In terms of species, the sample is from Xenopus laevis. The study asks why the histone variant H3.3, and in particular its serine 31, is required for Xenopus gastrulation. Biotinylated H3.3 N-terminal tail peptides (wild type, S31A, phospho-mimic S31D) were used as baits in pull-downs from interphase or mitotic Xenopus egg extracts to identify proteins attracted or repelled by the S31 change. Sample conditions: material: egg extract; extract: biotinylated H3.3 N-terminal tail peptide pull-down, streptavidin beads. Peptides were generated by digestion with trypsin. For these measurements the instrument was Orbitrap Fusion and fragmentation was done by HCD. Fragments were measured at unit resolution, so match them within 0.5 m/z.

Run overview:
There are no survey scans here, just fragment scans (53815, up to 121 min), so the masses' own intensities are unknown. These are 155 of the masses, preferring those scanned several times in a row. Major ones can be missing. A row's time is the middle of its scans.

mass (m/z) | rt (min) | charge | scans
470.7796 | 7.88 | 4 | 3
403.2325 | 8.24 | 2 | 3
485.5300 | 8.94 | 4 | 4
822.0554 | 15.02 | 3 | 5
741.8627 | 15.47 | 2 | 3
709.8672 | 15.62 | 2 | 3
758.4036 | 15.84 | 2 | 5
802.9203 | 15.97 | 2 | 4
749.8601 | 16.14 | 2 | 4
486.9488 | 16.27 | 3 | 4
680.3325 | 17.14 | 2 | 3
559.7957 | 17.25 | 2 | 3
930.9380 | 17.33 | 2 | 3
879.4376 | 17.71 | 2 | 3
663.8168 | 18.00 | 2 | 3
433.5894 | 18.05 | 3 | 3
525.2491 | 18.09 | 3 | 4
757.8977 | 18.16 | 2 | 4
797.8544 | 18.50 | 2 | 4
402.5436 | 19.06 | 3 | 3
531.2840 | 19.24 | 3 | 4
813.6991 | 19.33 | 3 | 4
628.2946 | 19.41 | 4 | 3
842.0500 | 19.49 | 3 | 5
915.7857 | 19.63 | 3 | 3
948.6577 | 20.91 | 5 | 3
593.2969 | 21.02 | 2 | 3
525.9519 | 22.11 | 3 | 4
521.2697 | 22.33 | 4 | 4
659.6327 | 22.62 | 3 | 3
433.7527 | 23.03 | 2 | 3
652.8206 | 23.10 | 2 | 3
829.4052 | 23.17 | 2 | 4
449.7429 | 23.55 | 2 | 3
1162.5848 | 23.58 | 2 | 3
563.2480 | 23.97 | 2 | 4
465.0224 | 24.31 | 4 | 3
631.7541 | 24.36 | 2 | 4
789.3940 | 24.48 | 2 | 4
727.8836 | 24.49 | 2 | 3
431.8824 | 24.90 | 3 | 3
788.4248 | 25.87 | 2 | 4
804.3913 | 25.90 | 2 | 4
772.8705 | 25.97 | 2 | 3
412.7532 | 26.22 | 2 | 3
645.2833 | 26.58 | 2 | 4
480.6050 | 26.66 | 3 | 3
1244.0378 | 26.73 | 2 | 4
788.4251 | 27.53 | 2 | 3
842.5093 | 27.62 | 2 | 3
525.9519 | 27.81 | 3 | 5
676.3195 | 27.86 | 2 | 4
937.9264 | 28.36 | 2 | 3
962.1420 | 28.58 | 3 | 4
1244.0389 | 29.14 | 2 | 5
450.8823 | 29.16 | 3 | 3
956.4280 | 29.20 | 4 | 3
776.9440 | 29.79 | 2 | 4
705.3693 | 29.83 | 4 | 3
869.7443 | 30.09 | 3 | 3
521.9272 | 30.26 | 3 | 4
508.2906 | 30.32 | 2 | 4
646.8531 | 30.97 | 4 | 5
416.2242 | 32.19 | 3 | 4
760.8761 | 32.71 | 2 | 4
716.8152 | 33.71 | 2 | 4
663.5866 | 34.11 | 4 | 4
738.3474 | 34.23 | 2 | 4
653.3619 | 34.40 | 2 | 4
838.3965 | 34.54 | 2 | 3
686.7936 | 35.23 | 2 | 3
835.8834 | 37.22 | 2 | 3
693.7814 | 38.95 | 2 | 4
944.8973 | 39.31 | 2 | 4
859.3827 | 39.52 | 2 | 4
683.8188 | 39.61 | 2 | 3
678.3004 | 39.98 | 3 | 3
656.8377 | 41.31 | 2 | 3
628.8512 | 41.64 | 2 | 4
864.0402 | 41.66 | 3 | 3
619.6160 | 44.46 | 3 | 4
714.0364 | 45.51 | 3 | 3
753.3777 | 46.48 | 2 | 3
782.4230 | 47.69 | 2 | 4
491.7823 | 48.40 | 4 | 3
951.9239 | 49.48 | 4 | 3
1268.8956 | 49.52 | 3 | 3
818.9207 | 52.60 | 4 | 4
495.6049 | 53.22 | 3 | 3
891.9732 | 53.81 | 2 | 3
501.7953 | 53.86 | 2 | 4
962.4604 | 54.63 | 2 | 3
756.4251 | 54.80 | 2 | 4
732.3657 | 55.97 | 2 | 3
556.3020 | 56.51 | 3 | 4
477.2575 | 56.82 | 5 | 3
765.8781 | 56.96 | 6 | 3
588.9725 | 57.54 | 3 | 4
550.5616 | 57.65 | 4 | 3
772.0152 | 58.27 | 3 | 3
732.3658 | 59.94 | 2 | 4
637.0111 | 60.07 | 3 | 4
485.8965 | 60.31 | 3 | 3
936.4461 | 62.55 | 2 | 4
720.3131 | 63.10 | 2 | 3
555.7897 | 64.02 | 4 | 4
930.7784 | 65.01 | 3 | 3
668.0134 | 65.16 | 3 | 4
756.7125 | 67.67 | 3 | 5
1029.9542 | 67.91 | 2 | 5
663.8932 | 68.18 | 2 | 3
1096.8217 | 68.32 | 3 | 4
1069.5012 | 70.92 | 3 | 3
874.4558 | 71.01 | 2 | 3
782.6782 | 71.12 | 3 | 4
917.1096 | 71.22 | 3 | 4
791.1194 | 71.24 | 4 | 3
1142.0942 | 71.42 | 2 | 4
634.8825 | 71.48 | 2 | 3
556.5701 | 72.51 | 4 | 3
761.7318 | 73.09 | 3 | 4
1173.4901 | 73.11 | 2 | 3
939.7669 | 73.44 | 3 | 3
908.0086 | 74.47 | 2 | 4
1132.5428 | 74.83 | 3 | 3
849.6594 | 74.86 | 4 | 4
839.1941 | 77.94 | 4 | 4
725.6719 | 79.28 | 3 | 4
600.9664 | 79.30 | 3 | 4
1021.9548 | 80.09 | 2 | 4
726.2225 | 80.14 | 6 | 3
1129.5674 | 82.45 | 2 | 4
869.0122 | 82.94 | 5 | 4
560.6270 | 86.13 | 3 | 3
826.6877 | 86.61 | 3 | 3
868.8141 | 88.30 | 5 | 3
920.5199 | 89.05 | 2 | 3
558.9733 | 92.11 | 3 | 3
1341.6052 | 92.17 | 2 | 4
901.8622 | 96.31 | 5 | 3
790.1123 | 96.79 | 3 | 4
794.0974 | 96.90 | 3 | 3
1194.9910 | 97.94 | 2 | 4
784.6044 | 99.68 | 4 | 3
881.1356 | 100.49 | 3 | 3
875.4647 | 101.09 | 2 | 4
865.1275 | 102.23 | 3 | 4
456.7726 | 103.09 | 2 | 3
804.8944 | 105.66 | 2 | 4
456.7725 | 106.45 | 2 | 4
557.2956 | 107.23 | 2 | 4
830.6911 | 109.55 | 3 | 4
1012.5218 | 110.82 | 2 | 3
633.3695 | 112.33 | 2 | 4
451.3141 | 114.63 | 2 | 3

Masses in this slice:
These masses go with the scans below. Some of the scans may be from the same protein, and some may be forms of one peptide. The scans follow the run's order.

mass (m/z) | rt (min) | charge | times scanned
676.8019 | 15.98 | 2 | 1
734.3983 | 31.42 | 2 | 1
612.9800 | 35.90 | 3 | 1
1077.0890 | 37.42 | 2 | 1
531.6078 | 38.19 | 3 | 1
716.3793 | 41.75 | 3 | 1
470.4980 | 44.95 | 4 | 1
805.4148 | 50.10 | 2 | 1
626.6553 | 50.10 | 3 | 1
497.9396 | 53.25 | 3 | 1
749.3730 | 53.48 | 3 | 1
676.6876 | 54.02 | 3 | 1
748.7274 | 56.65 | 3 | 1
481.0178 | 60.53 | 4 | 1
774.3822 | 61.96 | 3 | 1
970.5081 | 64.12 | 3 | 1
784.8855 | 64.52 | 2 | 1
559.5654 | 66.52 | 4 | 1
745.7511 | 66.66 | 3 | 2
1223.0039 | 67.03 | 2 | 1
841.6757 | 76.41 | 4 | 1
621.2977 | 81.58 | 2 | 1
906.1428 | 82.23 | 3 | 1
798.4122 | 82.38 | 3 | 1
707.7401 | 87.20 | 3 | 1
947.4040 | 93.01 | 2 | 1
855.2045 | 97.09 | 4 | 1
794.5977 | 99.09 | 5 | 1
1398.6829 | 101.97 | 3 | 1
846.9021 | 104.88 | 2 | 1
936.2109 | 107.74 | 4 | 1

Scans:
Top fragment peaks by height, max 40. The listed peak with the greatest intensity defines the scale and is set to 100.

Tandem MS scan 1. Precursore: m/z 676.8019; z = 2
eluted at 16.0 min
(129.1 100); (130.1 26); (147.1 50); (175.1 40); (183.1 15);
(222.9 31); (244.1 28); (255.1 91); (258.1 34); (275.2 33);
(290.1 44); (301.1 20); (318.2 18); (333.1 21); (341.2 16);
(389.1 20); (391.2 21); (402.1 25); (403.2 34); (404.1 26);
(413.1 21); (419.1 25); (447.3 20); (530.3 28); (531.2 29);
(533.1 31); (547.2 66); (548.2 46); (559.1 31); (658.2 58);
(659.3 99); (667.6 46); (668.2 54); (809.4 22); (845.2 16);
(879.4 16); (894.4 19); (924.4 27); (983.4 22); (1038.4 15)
ID: QDANDLYEAGEK (0.99)
Protein: Annexin (anxa4.L, Q90X16)
Peak assignments: {"129.1": "y1-H2O", "147.1": "y1", "244.1": "b2", "333.1": "y3", "533.1": "y5", "667.6": "precursor-H2O^2", "809.4": "y7", "924.4": "y8", "1038.4": "y9"}

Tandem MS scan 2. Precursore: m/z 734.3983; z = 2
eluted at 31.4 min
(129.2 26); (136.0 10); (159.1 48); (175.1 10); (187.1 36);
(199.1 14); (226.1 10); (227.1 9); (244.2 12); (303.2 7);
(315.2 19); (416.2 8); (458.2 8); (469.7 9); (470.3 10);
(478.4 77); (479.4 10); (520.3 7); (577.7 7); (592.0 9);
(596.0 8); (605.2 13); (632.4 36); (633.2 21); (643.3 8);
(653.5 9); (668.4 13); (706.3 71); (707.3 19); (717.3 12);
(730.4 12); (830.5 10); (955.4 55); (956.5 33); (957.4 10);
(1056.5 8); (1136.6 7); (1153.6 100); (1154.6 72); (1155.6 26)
ID: SVQPTPQSNILQR (0.99)
Protein: Endoplasmic reticulum junction formation protein lunapark (lnpk, Q6DFJ8)
Peak assignments: {"159.1": "a2", "175.1": "y1", "187.1": "b2", "303.2": "y2", "315.2": "b3", "416.2": "y3", "478.4": "y8^2", "577.7": "y10^2", "632.4": "y11-H2O^2", "643.3": "y5", "730.4": "y6", "955.4": "y8", "956.5": "y8+i", "1056.5": "y9", "1136.6": "y10-NH3", "1153.6": "y10", "1154.6": "y10+i"}

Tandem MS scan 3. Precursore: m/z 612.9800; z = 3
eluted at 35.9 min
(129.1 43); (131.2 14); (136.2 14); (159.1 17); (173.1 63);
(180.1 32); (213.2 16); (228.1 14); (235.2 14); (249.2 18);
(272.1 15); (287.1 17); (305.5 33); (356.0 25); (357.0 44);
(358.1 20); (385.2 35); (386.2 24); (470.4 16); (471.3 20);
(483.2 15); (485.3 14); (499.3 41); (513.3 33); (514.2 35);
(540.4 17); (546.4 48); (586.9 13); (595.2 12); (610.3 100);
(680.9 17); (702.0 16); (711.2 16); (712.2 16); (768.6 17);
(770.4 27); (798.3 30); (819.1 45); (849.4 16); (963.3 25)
ID: SLPHDDFADKTPQLPR (0.99)
Protein: a variant or close relative of MGC131089 protein (myef2.L, Q32NK0)
Peak assignments: {"173.1": "a2", "272.1": "y2", "385.2": "y3", "513.3": "y4", "514.2": "y13^3", "546.4": "y14^3", "586.9": "y10^2", "610.3": "y5", "702.0": "y12^2", "711.2": "y6", "770.4": "y13^2", "819.1": "y14^2"}

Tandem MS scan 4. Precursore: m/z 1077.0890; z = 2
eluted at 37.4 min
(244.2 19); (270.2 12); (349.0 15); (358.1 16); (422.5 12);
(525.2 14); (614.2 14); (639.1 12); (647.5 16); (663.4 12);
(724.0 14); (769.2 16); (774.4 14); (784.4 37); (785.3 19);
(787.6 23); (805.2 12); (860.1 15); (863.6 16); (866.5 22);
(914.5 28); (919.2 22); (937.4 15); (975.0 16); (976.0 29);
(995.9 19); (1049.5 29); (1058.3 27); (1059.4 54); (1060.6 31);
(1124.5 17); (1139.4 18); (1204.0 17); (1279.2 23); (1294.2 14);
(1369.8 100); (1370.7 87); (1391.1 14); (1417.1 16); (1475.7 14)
ID: IQDKEGIPPDQQRLIFAGK (0.90)
Protein: Polyubiquitin (P62972)
Peak assignments: {"614.2": "b5", "784.4": "b7", "785.3": "b7+i", "787.6": "y7-NH3", "863.6": "b8-H2O", "866.5": "b15^2", "914.5": "y8-H2O", "1060.6": "y9", "1369.8": "y12", "1370.7": "y12+i"}

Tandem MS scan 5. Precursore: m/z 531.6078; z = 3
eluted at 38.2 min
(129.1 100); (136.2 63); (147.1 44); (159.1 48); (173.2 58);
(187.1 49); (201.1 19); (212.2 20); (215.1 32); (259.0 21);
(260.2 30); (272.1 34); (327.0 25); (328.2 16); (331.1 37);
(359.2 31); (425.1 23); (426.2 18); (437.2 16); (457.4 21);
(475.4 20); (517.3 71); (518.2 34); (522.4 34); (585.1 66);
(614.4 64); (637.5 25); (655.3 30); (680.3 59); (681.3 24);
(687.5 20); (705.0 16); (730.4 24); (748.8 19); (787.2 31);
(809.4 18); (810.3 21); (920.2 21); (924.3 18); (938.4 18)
ID: KTPGTAVEEYWVGR (0.99)
Protein: Velo1 (velo1.L, Q7T226)
Peak assignments: {"136.2": "immonium Y", "159.1": "immonium W", "215.1": "y2-NH3", "259.0": "y4^2", "327.0": "b3", "331.1": "y3", "457.4": "b9^2", "517.3": "y4", "655.3": "b7", "680.3": "y5", "809.4": "y6", "938.4": "y7"}

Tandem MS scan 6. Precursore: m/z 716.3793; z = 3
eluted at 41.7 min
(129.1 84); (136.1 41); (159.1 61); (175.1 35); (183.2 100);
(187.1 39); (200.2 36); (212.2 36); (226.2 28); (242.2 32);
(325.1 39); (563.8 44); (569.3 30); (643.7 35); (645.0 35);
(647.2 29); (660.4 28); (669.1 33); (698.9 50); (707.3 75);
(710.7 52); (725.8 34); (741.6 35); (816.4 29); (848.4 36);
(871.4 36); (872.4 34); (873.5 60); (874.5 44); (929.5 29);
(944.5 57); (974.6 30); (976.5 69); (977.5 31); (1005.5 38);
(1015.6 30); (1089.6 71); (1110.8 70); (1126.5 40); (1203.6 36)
ID: GTIKPYPNFNAADDVQKLR (0.99)
Protein: Annexin (anxa4.L, Q90X16)
Peak assignments: {"136.1": "immonium Y", "159.1": "b2", "175.1": "y1", "660.4": "b6", "710.7": "precursor-H2O^3", "871.4": "b8", "873.5": "y7", "929.5": "y16-H2O^2", "944.5": "y8", "1015.6": "y9", "1203.6": "b11"}

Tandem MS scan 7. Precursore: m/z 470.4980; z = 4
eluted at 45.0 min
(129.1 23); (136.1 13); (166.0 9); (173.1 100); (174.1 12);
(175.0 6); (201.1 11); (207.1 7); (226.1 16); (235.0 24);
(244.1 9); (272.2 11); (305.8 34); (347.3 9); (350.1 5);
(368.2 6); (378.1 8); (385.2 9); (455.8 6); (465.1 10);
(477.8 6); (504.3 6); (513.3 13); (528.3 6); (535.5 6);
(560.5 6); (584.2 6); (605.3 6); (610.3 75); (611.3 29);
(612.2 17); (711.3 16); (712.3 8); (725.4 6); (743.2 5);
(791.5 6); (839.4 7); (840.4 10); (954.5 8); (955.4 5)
ID: SLPHDDFIDKTPQLPR (0.99)
Protein: MGC131089 protein (myef2.L, Q32NK0)
Peak assignments: {"173.1": "a2", "201.1": "b2", "272.2": "y2", "305.8": "y5^2", "368.2": "y3-NH3", "385.2": "y3", "477.8": "y8^2", "513.3": "y4", "610.3": "y5", "611.3": "y5+i", "711.3": "y6", "712.3": "y6+i", "791.5": "y13^2", "839.4": "y7", "840.4": "y14^2", "954.5": "y8", "955.4": "y8+i"}

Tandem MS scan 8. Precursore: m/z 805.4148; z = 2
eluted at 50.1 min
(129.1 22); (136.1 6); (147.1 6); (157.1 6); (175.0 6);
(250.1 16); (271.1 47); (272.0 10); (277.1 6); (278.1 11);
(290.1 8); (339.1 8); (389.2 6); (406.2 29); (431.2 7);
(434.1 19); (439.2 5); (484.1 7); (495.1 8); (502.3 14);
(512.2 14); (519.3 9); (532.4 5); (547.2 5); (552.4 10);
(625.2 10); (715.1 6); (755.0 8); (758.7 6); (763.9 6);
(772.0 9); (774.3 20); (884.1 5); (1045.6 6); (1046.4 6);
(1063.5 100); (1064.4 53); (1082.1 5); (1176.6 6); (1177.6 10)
ID: GVNYIPSNNVIYEK (0.99)
Protein: Protein POF1B isoform X1 (pof1b.L, A0A8J1LI08)
Peak assignments: {"129.1": "a2 or y1-H2O", "136.1": "immonium Y", "147.1": "y1", "157.1": "b2", "271.1": "b3", "406.2": "a4", "431.2": "y7-H2O^2", "434.1": "b4", "439.2": "y3", "519.3": "a5", "532.4": "y9^2", "547.2": "b5", "552.4": "y4", "1045.6": "y9-H2O", "1063.5": "y9", "1064.4": "y9+i", "1176.6": "y10"}

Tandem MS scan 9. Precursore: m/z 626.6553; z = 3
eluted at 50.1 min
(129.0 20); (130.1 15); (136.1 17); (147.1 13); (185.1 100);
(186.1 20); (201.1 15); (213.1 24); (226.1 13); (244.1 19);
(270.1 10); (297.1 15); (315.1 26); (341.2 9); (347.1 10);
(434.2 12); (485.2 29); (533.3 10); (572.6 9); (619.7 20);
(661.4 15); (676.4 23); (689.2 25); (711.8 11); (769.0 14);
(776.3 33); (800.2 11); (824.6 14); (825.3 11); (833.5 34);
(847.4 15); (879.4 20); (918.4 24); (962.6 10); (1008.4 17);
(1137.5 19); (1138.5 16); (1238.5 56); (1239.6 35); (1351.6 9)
ID: IVENAITEECDKVSSIK (0.99)
Protein: dehydrogenase/reductase (SDR family) member 7 L homeolog isoform X1 (dhrs7.L, A0A1L8FA95)
Peak assignments: {"129.0": "y1-H2O", "147.1": "y1", "185.1": "a2", "213.1": "b2", "347.1": "y3", "434.2": "y4", "533.3": "y5", "619.7": "y11^2", "661.4": "y6", "676.4": "y12^2", "711.8": "y13^2", "769.0": "y14^2", "776.3": "y7", "833.5": "y15^2", "879.4": "y8", "1008.4": "y9", "1137.5": "y10", "1138.5": "y10+i", "1238.5": "y11", "1239.6": "y11+i", "1351.6": "y12"}

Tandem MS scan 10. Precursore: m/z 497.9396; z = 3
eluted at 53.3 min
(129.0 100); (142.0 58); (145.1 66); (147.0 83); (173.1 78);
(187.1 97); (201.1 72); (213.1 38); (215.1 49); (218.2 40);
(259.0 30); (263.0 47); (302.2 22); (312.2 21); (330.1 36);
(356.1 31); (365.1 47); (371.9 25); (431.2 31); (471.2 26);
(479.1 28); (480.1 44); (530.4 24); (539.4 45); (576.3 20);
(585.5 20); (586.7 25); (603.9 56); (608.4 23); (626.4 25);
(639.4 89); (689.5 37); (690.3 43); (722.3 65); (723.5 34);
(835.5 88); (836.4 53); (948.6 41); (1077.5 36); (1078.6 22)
ID: LTAEELLNKDFAK (0.99)
Protein: non-specific serine/threonine protein kinase (aak1.L, A0A8J0UT06)
Peak assignments: {"129.0": "y1-H2O", "147.0": "y1", "187.1": "a2", "215.1": "b2", "218.2": "y2", "365.1": "y3", "480.1": "y4", "530.4": "y9-H2O^2", "539.4": "y9^2", "603.9": "y10^2", "608.4": "y5", "639.4": "y11^2", "690.3": "y12^2", "722.3": "y6", "723.5": "y6+i", "835.5": "y7", "836.4": "y7+i", "948.6": "y8", "1077.5": "y9", "1078.6": "y9+i"}

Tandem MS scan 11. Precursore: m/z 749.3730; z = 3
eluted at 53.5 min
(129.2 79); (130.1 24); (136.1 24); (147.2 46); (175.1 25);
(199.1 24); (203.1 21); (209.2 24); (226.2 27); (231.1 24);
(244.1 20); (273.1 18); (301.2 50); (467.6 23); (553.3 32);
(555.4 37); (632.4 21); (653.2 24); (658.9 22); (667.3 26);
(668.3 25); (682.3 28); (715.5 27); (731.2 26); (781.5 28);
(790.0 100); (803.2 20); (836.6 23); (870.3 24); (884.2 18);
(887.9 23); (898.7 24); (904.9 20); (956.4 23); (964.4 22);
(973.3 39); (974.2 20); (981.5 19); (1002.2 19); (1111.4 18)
ID: SDPGPTLPQEDDTVQLHLQR (0.90)
Protein: TNFAIP3 interacting protein 1 S homeolog isoform X1 (tnip1.S, A0A8J1MPG4)
Peak assignments: {"175.1": "y1", "203.1": "b2", "553.3": "y4", "555.4": "b6 or y9^2", "682.3": "y18^3", "790.0": "y13^2", "887.9": "y15-H2O^2"}

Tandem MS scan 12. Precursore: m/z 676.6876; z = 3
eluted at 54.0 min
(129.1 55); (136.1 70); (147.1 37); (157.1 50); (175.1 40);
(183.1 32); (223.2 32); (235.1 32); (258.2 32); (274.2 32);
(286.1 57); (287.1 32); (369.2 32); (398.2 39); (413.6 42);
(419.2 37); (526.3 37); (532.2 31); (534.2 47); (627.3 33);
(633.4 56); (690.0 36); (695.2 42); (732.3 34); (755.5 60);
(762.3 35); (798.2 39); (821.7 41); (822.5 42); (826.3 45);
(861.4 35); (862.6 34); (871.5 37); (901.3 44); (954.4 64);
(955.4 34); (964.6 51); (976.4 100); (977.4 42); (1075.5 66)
ID: RLQQTQAQVNEVVDIMR (0.90)
Protein: V-SNARE coiled-coil homology domain-containing protein (XELAEV_18037616mg, A0A974CCN6)
Peak assignments: {"129.1": "a1", "157.1": "y1-H2O", "175.1": "y1", "398.2": "b3", "419.2": "y3", "526.3": "b4", "534.2": "y4", "627.3": "b5", "633.4": "y5", "732.3": "y6", "755.5": "b6", "826.3": "b7", "861.4": "y7", "954.4": "b8", "955.4": "b8+i"}

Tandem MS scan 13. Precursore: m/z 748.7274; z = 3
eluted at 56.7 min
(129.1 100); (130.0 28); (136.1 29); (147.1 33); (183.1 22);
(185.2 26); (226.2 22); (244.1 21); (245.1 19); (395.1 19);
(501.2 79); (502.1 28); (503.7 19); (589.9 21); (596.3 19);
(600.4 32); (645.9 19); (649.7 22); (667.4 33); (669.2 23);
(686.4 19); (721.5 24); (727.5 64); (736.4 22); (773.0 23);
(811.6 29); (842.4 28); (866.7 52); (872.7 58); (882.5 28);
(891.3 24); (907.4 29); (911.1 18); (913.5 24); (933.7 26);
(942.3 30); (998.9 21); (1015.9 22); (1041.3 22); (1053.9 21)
ID: EDLTEVRDM[Oxidation]LLANKVPASAR (0.90)
Protein: 60S acidic ribosomal protein P0 (rplp0.L, A0A974E0X9)
Peak assignments: {"501.2": "y5", "502.1": "y5+i", "600.4": "y6", "667.4": "y18^3", "669.2": "b6-H2O", "842.4": "y8", "872.7": "b15^2", "913.5": "y9"}

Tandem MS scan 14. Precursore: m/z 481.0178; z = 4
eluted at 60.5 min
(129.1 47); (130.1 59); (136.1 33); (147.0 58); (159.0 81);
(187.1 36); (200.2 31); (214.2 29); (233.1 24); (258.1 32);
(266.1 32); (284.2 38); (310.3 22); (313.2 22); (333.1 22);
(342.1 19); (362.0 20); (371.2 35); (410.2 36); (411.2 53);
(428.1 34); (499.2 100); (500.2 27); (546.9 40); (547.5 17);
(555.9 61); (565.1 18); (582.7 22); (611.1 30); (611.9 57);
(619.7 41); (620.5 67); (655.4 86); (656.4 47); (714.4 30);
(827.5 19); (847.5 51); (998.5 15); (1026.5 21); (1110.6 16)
ID: QLADALAQLSIRDELHK (0.99)
Protein: Tax1 binding protein 1 S homeolog isoform X1 (tax1bp1.S, A0A8J1L236)
Peak assignments: {"129.1": "y1-H2O", "147.0": "y1", "214.2": "a2", "266.1": "y2-H2O", "284.2": "y2", "313.2": "b3", "333.1": "y8^3 or b7-H2O^2", "342.1": "b7^2", "371.2": "y9^3", "428.1": "b4", "499.2": "b5 or y8^2", "555.9": "y9^2", "611.1": "y10-H2O^2", "619.7": "y10^2", "655.4": "y11^2", "1110.6": "y9"}

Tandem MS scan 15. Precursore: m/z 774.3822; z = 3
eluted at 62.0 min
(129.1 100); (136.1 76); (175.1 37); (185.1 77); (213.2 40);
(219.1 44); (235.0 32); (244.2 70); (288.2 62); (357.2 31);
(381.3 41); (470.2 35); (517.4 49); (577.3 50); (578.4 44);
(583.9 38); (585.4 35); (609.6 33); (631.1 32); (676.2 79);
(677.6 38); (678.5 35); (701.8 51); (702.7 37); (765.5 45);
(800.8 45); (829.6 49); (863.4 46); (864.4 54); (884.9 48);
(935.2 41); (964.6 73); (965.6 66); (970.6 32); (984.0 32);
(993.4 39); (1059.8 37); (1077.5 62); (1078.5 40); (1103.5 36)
ID: KLILQGDC[Trioxidation]GGGKGFHTGGGVDTR (0.40); else none of these (0.60)
Protein: TNFAIP3 interacting protein 1 S homeolog isoform X1 (tnip1.S, A0A8J1MPG4), if the peptide is right
Peak assignments: {"175.1": "y1", "517.4": "b10^2", "609.6": "b12^2", "701.8": "y15^2", "863.4": "y18^2", "984.0": "y20^2", "1103.5": "y11"}

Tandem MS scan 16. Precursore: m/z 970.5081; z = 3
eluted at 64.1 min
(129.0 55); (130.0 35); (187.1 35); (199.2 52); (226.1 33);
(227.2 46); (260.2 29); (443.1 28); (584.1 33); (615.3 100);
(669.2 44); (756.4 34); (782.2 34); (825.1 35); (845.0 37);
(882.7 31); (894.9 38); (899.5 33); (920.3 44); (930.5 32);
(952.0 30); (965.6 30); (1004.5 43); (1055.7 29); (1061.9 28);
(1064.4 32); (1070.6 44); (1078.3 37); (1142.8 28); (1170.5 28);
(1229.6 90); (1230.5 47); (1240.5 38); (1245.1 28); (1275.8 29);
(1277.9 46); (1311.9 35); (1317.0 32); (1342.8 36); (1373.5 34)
ID: ILEGGAQIPDKLEATGSPQSSQELAELK (0.90)
Protein: a variant or close relative of Mitotic spindle assembly checkpoint protein MAD1 (mad1l1.L, A0A8J1LRU7)
Peak assignments: {"129.0": "y1-H2O", "199.2": "a2", "227.2": "b2", "260.2": "y2", "443.1": "y4-NH3", "615.3": "y11^2", "669.2": "b7", "782.2": "b8", "894.9": "y17^2", "1004.5": "y9", "1055.7": "y20-H2O^2", "1064.4": "y20^2", "1229.6": "y11", "1230.5": "y11+i", "1277.9": "y25^2", "1373.5": "y13"}

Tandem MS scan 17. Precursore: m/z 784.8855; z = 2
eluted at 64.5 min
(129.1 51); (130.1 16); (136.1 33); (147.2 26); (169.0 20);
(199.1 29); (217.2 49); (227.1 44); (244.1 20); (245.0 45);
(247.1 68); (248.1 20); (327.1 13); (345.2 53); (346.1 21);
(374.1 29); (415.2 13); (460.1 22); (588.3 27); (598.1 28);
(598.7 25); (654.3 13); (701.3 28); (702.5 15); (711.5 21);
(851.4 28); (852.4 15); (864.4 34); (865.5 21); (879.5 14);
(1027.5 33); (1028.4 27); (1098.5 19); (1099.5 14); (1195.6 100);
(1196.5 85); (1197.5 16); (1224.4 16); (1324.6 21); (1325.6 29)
ID: FPEPAYYLQDPTK (0.99)
Protein: Velo1 (velo1.L, Q7T226)
Peak assignments: {"129.1": "y1-H2O", "136.1": "immonium Y", "147.2": "y1", "217.2": "a2", "227.1": "b2-H2O", "245.0": "b2", "248.1": "y2", "327.1": "y3-H2O", "345.2": "y3", "374.1": "b3", "460.1": "y4", "588.3": "y5", "701.3": "y6", "702.5": "y6+i", "711.5": "y12^2", "864.4": "y7", "865.5": "y7+i", "1027.5": "y8", "1028.4": "y8+i", "1098.5": "y9", "1099.5": "y9+i", "1195.6": "y10", "1196.5": "y10+i", "1324.6": "y11"}

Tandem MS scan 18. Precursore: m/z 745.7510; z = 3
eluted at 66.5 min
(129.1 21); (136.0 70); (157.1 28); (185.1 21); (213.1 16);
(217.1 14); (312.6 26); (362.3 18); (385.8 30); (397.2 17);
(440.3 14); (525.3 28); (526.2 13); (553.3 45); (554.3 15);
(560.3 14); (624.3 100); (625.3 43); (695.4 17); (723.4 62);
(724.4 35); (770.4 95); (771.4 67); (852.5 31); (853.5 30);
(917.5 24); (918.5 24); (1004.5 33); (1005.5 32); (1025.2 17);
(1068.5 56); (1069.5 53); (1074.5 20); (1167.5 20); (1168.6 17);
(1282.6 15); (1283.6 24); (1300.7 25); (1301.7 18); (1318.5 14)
ID: RVLAIAVETDYSFPLADKVK (0.99)
Protein: 60S acidic ribosomal protein P0 (rplp0.L, A0A974E0X9)
Peak assignments: {"136.0": "immonium Y", "185.1": "b3^2", "312.6": "b6^2", "362.3": "b7^2", "385.8": "y7^2", "440.3": "b4", "553.3": "b5", "554.3": "b5+i", "560.3": "y5", "624.3": "b6", "625.3": "b6+i", "695.4": "a7", "723.4": "b7", "724.4": "b7+i", "770.4": "y7", "852.5": "b8", "917.5": "y8", "1004.5": "y9", "1068.5": "b10", "1167.5": "y10", "1168.6": "y10+i", "1282.6": "y11", "1300.7": "b12-H2O", "1301.7": "b12-H2O+i", "1318.5": "b12"}

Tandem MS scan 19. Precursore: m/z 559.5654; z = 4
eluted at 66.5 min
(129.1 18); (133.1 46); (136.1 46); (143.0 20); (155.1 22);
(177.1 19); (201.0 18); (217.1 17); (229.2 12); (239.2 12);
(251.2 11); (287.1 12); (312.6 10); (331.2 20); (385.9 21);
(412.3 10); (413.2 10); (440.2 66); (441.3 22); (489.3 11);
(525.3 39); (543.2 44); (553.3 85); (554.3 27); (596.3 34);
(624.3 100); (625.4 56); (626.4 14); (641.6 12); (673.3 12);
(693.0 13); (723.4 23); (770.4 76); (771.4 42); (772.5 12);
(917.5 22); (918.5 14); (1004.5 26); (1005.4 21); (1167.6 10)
The same neutral mass as scan 18, at another charge and at about the same time. The peaks in common include scan 18's b6, b6^2, b7, y7, y7^2, y8, y9 and y10.
ID: RVLAIAVETDYSFPLADKVK (0.99)
Protein: 60S acidic ribosomal protein P0 (rplp0.L, A0A974E0X9)
Peak assignments: {"136.1": "immonium Y", "239.2": "b2-NH3", "312.6": "b6^2", "385.9": "y7^2", "412.3": "a4", "440.2": "b4", "441.3": "b4+i", "489.3": "y4", "543.2": "y5-NH3", "553.3": "b5", "554.3": "b5+i", "596.3": "a6", "624.3": "b6", "673.3": "y6", "723.4": "b7", "770.4": "y7", "771.4": "y7+i", "917.5": "y8", "918.5": "y8+i", "1004.5": "y9", "1005.4": "y9+i", "1167.6": "y10"}

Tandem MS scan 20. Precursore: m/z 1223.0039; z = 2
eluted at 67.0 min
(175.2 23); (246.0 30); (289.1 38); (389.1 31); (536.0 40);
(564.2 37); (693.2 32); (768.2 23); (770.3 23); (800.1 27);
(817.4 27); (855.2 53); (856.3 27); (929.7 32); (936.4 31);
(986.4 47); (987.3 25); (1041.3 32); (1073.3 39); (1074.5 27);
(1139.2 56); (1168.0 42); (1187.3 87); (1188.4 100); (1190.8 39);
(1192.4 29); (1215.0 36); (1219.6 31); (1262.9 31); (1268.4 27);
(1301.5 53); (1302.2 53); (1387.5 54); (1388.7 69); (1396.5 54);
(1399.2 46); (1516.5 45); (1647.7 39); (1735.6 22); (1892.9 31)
ID: MGGSGYGTSMESINSMSGFSGMNR (0.99)
Protein: MGC131089 protein (myef2.L, Q32NK0)
Peak assignments: {"175.2": "y1", "246.0": "b3", "289.1": "y2", "564.2": "y5", "693.2": "b8-H2O", "768.2": "y7", "770.3": "a9", "855.2": "y8", "856.3": "y8+i", "986.4": "y9", "987.3": "y9+i", "1073.3": "y10", "1187.3": "y11", "1387.5": "y13", "1516.5": "y14", "1647.7": "y15", "1892.9": "y18"}

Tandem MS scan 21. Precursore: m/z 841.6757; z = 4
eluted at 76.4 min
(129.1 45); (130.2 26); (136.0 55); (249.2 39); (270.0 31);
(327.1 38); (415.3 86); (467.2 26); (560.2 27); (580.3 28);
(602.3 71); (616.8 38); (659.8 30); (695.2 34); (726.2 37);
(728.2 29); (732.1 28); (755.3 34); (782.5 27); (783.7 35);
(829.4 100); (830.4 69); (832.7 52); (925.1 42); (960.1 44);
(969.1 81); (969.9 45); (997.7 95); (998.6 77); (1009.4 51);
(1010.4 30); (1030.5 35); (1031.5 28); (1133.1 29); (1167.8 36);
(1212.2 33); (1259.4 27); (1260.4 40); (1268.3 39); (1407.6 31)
ID: RMAQDLKEVIEHLNTSAGPGDASNPLQQICK (0.90)
Protein: Nuclear pore glycoprotein p62 (nup62.L, A0A8J1LET0)
Peak assignments: {"129.1": "a1 or y1-H2O", "270.0": "b2-H2O", "415.3": "y7^2", "602.3": "b5", "726.2": "b12^2", "732.1": "y6", "755.3": "b21^3", "782.5": "b13^2", "829.4": "y7", "830.4": "y7+i", "960.1": "y27^3 or b17-H2O^2", "969.1": "b17^2", "997.7": "b18^2", "1030.5": "y9", "1031.5": "y9+i", "1167.8": "b22^2", "1259.4": "b24-H2O^2", "1268.3": "b24^2"}

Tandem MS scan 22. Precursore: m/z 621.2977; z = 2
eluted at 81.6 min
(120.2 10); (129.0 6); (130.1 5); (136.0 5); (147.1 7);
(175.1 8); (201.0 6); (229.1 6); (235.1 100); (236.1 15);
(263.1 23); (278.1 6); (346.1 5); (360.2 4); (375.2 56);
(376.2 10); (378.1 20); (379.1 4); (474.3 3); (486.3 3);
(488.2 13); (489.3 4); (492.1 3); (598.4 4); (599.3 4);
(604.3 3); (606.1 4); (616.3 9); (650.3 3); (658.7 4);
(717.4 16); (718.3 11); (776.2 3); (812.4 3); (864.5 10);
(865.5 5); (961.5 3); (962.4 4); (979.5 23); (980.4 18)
ID: DFDFTQLPMK (0.99)
Protein: Signal recognition particle receptor subunit beta (XELAEV_18027940mg, A0A974CX81)
Peak assignments: {"120.2": "immonium F", "129.0": "y1-H2O", "147.1": "y1", "235.1": "a2", "263.1": "b2", "278.1": "y2", "360.2": "b3-H2O", "375.2": "y3", "376.2": "y3+i", "378.1": "b3", "379.1": "b3+i", "488.2": "y4", "489.3": "y4+i", "599.3": "y5-NH3", "616.3": "y5", "717.4": "y6", "864.5": "y7", "865.5": "y7+i", "961.5": "y8-H2O", "962.4": "y8-NH3", "979.5": "y8"}

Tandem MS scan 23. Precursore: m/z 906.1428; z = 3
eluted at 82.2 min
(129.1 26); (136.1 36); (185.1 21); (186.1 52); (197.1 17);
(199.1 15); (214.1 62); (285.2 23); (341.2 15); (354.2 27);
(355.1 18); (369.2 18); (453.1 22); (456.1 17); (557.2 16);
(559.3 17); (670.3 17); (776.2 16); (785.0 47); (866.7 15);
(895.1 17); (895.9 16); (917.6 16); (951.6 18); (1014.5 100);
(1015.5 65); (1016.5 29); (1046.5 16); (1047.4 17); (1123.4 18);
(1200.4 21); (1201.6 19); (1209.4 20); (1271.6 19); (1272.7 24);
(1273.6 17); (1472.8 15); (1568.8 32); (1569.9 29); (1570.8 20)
ID: NVASVCLQIGYPTVASVPHSVINGYK (0.99)
Protein: 60S acidic ribosomal protein P0 (rplp0.L, A0A974E0X9)
Peak assignments: {"129.1": "y1-H2O", "136.1": "immonium Y", "186.1": "a2", "197.1": "b2-NH3", "214.1": "b2", "285.2": "b3", "354.2": "b4-H2O", "453.1": "b5-H2O", "557.2": "b6-NH3 or y10^2", "670.3": "b7-NH3", "785.0": "y15^2", "866.7": "y16^2", "895.1": "y17^2", "917.6": "y8", "951.6": "y18^2", "1014.5": "y9", "1123.4": "y21^2", "1271.6": "y12", "1568.8": "y15", "1569.9": "y15+i"}

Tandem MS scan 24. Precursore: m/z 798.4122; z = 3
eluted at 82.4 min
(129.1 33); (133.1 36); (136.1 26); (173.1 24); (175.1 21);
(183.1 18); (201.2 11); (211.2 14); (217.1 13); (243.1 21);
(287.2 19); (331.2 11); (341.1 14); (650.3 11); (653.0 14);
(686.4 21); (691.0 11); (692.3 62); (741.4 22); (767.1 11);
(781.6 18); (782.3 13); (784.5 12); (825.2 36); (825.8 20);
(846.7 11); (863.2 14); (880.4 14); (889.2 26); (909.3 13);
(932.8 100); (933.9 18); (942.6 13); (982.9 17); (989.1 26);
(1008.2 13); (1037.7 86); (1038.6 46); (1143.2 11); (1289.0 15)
ID: TAFPLSQSQEPDVFLRAPFSR (0.99)
Protein: a variant or close relative of non-specific serine/threonine protein kinase (aak1.L, A0A8J0UT06)
Peak assignments: {"173.1": "b2", "175.1": "y1", "653.0": "y11^2", "692.3": "y18^3", "741.4": "y19^3", "781.6": "y13^2", "825.2": "y14^2", "846.7": "y7", "889.2": "y15^2", "909.3": "b16^2", "932.8": "y16^2", "989.1": "y17^2", "1037.7": "y18^2"}

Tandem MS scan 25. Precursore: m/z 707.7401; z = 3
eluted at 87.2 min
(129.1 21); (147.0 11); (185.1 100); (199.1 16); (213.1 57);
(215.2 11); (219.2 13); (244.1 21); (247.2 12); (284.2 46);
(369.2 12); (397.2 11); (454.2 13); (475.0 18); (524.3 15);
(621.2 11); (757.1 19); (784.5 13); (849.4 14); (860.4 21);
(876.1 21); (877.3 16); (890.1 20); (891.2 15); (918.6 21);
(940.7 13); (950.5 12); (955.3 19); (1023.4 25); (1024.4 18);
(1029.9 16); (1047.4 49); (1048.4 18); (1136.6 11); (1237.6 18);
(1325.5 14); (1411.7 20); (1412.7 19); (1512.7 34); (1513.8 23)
ID: VILGLITSSTLYDVEELKK (0.90)
Protein: Annexin (anxa4.L, Q90X16)
Peak assignments: {"147.0": "y1", "185.1": "a2", "213.1": "b2", "757.1": "y13^2", "860.4": "y7", "955.3": "y17^2", "1023.4": "y8", "1024.4": "y8+i", "1136.6": "y9", "1237.6": "y10", "1411.7": "y12", "1412.7": "y12+i", "1512.7": "y13", "1513.8": "y13+i"}

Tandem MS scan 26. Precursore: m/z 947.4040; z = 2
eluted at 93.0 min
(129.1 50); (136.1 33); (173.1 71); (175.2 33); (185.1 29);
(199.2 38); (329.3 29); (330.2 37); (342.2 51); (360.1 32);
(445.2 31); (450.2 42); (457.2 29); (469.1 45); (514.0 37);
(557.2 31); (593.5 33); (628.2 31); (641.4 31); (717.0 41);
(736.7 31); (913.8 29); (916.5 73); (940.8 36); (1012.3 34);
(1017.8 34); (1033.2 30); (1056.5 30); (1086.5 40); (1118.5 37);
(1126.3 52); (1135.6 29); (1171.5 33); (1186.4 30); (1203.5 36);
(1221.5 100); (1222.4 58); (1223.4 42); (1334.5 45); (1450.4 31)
ID: SLEDDICSDTSFMFQR (0.99)
Protein: Annexin (anxa4.L, Q90X16)
Peak assignments: {"173.1": "a2", "175.2": "y1", "330.2": "b3", "445.2": "b4", "450.2": "y3", "916.5": "y7", "1118.5": "y9", "1221.5": "y10", "1222.4": "y10+i", "1334.5": "y11"}

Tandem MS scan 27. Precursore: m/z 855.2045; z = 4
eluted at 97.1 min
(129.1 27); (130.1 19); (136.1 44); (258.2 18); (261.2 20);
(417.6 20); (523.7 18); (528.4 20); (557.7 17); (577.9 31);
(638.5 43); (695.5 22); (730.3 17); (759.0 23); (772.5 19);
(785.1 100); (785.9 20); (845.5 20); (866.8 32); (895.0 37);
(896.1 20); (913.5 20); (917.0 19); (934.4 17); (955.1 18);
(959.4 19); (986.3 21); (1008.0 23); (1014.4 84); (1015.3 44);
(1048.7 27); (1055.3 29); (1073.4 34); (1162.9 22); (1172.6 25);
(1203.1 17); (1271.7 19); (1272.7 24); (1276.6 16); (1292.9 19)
Relative to scan 23, the neutral mass is about 701.38 Da heavier. The peaks in common include scan 23's y9, y12, y15^2, y16^2 and y17^2. Moved by the same mass: that scan's b3 to 986.3 (b9 here).
ID: FLEGVRNVASVCLQIGYPTVASVPHSVINGYK (0.90)
Protein: 60S acidic ribosomal protein P0 (rplp0.L, A0A974E0X9)
Peak assignments: {"129.1": "y1-H2O", "136.1": "immonium Y", "261.2": "b2", "577.9": "y16^3 or b11-H2O^2", "638.5": "b12^2", "759.0": "b14^2", "785.1": "y15^2", "866.8": "y16^2", "895.0": "y17^2", "986.3": "b9", "1014.4": "y9", "1015.3": "y9+i", "1073.4": "b10", "1172.6": "b11", "1203.1": "b23^2", "1271.7": "y12"}

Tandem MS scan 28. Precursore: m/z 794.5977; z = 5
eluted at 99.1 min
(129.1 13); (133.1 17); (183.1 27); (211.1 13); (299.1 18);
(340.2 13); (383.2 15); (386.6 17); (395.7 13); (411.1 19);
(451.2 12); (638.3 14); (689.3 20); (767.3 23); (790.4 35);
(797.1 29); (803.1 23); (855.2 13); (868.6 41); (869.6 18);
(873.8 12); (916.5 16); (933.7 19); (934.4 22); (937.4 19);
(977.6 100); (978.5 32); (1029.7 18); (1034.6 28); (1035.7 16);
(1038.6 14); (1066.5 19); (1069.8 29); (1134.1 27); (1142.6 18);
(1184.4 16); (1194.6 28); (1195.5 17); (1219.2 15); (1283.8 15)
ID: SRGMGTVTFEQPIEAVQAISMFNGQFLFDRPMHVK (0.90)
Protein: MGC131089 protein (myef2.L, Q32NK0)
Peak assignments: {"129.1": "y1-H2O", "383.2": "y3", "395.7": "b8^2", "689.3": "b7", "767.3": "y6 or b14^2", "790.4": "b8", "803.1": "b15^2", "868.6": "y14^2", "916.5": "b17^2", "937.4": "b9", "977.6": "y16^2", "1066.5": "b10", "1069.8": "y18^2", "1142.6": "y9", "1194.6": "b11", "1195.5": "b11+i"}

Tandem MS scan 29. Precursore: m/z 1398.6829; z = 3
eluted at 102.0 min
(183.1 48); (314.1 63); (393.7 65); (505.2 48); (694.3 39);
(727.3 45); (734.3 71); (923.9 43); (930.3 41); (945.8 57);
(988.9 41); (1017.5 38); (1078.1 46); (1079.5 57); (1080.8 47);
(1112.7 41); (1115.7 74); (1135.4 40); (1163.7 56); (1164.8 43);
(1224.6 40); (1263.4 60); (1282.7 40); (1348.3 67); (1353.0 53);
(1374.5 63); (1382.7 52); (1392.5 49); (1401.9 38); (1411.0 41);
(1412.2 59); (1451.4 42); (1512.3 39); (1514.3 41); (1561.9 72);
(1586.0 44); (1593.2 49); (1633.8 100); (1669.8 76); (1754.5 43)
ID: unknown

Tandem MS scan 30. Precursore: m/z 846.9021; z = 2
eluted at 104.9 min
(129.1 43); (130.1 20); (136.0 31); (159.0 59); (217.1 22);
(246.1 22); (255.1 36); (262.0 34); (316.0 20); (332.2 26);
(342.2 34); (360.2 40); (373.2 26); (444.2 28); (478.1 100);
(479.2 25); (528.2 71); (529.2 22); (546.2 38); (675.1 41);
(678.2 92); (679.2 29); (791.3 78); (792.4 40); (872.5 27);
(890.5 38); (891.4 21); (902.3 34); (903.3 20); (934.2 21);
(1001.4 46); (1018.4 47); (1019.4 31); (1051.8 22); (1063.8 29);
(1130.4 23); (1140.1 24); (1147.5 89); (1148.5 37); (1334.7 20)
ID: [Acetyl]-TESWEQVLSISEDK (0.99)
Protein: Cysteine--tRNA ligase, cytoplasmic (cars1.S, A0A1L8GE24)
Peak assignments: {"129.1": "y1-H2O", "159.0": "immonium W", "262.0": "y2", "332.2": "a3", "360.2": "b3", "478.1": "y4", "479.2": "y4+i", "528.2": "b4-H2O", "529.2": "b4-H2O+i", "546.2": "b4", "675.1": "b5", "678.2": "y6", "679.2": "y6+i", "791.3": "y7", "792.4": "y7+i", "890.5": "y8", "891.4": "y8+i", "902.3": "b7", "903.3": "b7+i", "1018.4": "y9", "1019.4": "y9+i", "1130.4": "y10-NH3", "1147.5": "y10", "1148.5": "y10+i"}

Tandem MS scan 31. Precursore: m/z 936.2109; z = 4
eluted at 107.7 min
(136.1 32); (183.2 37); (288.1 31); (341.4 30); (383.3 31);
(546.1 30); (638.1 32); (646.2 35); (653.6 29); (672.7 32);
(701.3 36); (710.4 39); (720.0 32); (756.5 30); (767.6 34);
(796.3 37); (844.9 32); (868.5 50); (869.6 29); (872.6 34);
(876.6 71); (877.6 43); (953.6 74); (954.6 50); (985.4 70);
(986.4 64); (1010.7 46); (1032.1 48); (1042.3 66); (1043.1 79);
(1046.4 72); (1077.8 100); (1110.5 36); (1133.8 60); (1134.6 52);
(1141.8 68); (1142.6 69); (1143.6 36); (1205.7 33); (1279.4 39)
Relative to scan 28, the neutral mass is about 227.14 Da lighter. Shared peaks include that scan's y3, y9 and y14^2.
ID: GMGTVTFEQPIEAVQAISM[Oxidation]FNGQFLFDRPMHVK (0.80); else GMGTVTFEQPIEAVQAISMFNGQFLFDRPM[Oxidation]HVK (0.10)
Protein: MGC131089 protein (myef2.L, Q32NK0)
Peak assignments (best match): {"383.3": "y3", "767.6": "y6", "868.5": "y14^2", "985.4": "y16^2", "1042.3": "y17^2", "1077.8": "y18^2 or b20^2", "1141.8": "y19^2", "1142.6": "y9", "1143.6": "y9+i"}

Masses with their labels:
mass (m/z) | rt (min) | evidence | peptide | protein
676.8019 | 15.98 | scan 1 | QDANDLYEAGEK | anxa4.L
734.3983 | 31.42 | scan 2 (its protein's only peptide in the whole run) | SVQPTPQSNILQR | lnpk (rests on one peptide)
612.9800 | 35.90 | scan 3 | SLPHDDFADKTPQLPR | a variant or close relative of myef2.L
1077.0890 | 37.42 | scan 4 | IQDKEGIPPDQQRLIFAGK | Polyubiquitin (P62972)
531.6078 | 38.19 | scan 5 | KTPGTAVEEYWVGR | velo1.L
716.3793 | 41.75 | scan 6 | GTIKPYPNFNAADDVQKLR | anxa4.L
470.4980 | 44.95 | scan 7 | SLPHDDFIDKTPQLPR | myef2.L
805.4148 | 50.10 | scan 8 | GVNYIPSNNVIYEK | pof1b.L
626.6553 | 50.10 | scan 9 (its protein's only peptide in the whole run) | IVENAITEECDKVSSIK | dhrs7.L (rests on one peptide)
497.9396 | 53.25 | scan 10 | LTAEELLNKDFAK | aak1.L
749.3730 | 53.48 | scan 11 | SDPGPTLPQEDDTVQLHLQR | tnip1.S
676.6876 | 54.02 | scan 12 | RLQQTQAQVNEVVDIMR | V-SNARE coiled-coil homology domain-containing protein (A0A974CCN6)
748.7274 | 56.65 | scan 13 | EDLTEVRDM[Oxidation]LLANKVPASAR | rplp0.L
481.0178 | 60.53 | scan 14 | QLADALAQLSIRDELHK | tax1bp1.S
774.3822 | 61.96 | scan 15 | KLILQGDC[Trioxidation]GGGKGFHTGGGVDTR (only a guess) | tnip1.S, if the peptide is right
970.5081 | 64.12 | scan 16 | ILEGGAQIPDKLEATGSPQSSQELAELK | a variant or close relative of mad1l1.L
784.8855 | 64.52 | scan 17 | FPEPAYYLQDPTK | velo1.L
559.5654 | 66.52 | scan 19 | RVLAIAVETDYSFPLADKVK | rplp0.L
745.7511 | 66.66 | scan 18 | RVLAIAVETDYSFPLADKVK | rplp0.L
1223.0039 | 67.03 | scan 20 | MGGSGYGTSMESINSMSGFSGMNR | myef2.L
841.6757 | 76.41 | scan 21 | RMAQDLKEVIEHLNTSAGPGDASNPLQQICK | nup62.L
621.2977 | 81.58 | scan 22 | DFDFTQLPMK | Signal recognition particle receptor subunit beta (A0A974CX81)
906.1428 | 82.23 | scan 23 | NVASVCLQIGYPTVASVPHSVINGYK | rplp0.L
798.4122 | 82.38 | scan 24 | TAFPLSQSQEPDVFLRAPFSR | a variant or close relative of aak1.L
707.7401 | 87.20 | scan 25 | VILGLITSSTLYDVEELKK | anxa4.L
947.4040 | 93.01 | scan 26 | SLEDDICSDTSFMFQR | anxa4.L
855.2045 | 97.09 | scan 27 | FLEGVRNVASVCLQIGYPTVASVPHSVINGYK | rplp0.L
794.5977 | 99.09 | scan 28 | SRGMGTVTFEQPIEAVQAISMFNGQFLFDRPMHVK | myef2.L
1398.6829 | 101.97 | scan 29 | unassigned | -
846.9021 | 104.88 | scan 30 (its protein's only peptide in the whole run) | [Acetyl]-TESWEQVLSISEDK | cars1.S (rests on one peptide)
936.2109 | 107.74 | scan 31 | GMGTVTFEQPIEAVQAISM[Oxidation]FNGQFLFDRPMHVK (site uncertain) | myef2.L

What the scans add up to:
- Scans 1, 6, 25 and 26: 4 peptides of Annexin (anxa4.L, Q90X16). These scans cover residues 8-26, 81-99, 137-152 and 175-186 of its 321 residues.
- Scans 3, 7, 20, 28 and 31: 5 peptides of MGC131089 protein (myef2.L, Q32NK0) or of its close relatives.
- Scans 5 and 17: 2 peptides of Velo1 (velo1.L, Q7T226). These scans cover residues 689-702 and 708-720 of its 779 residues.
- Scans 10 and 24: 2 peptides of non-specific serine/threonine protein kinase (aak1.L, A0A8J0UT06) or of its close relatives.
- Scans 13, 18, 19, 23 and 27: 4 peptides of 60S acidic ribosomal protein P0 (rplp0.L, A0A974E0X9). These scans cover residues 93-112 and 215-266 of its 314 residues.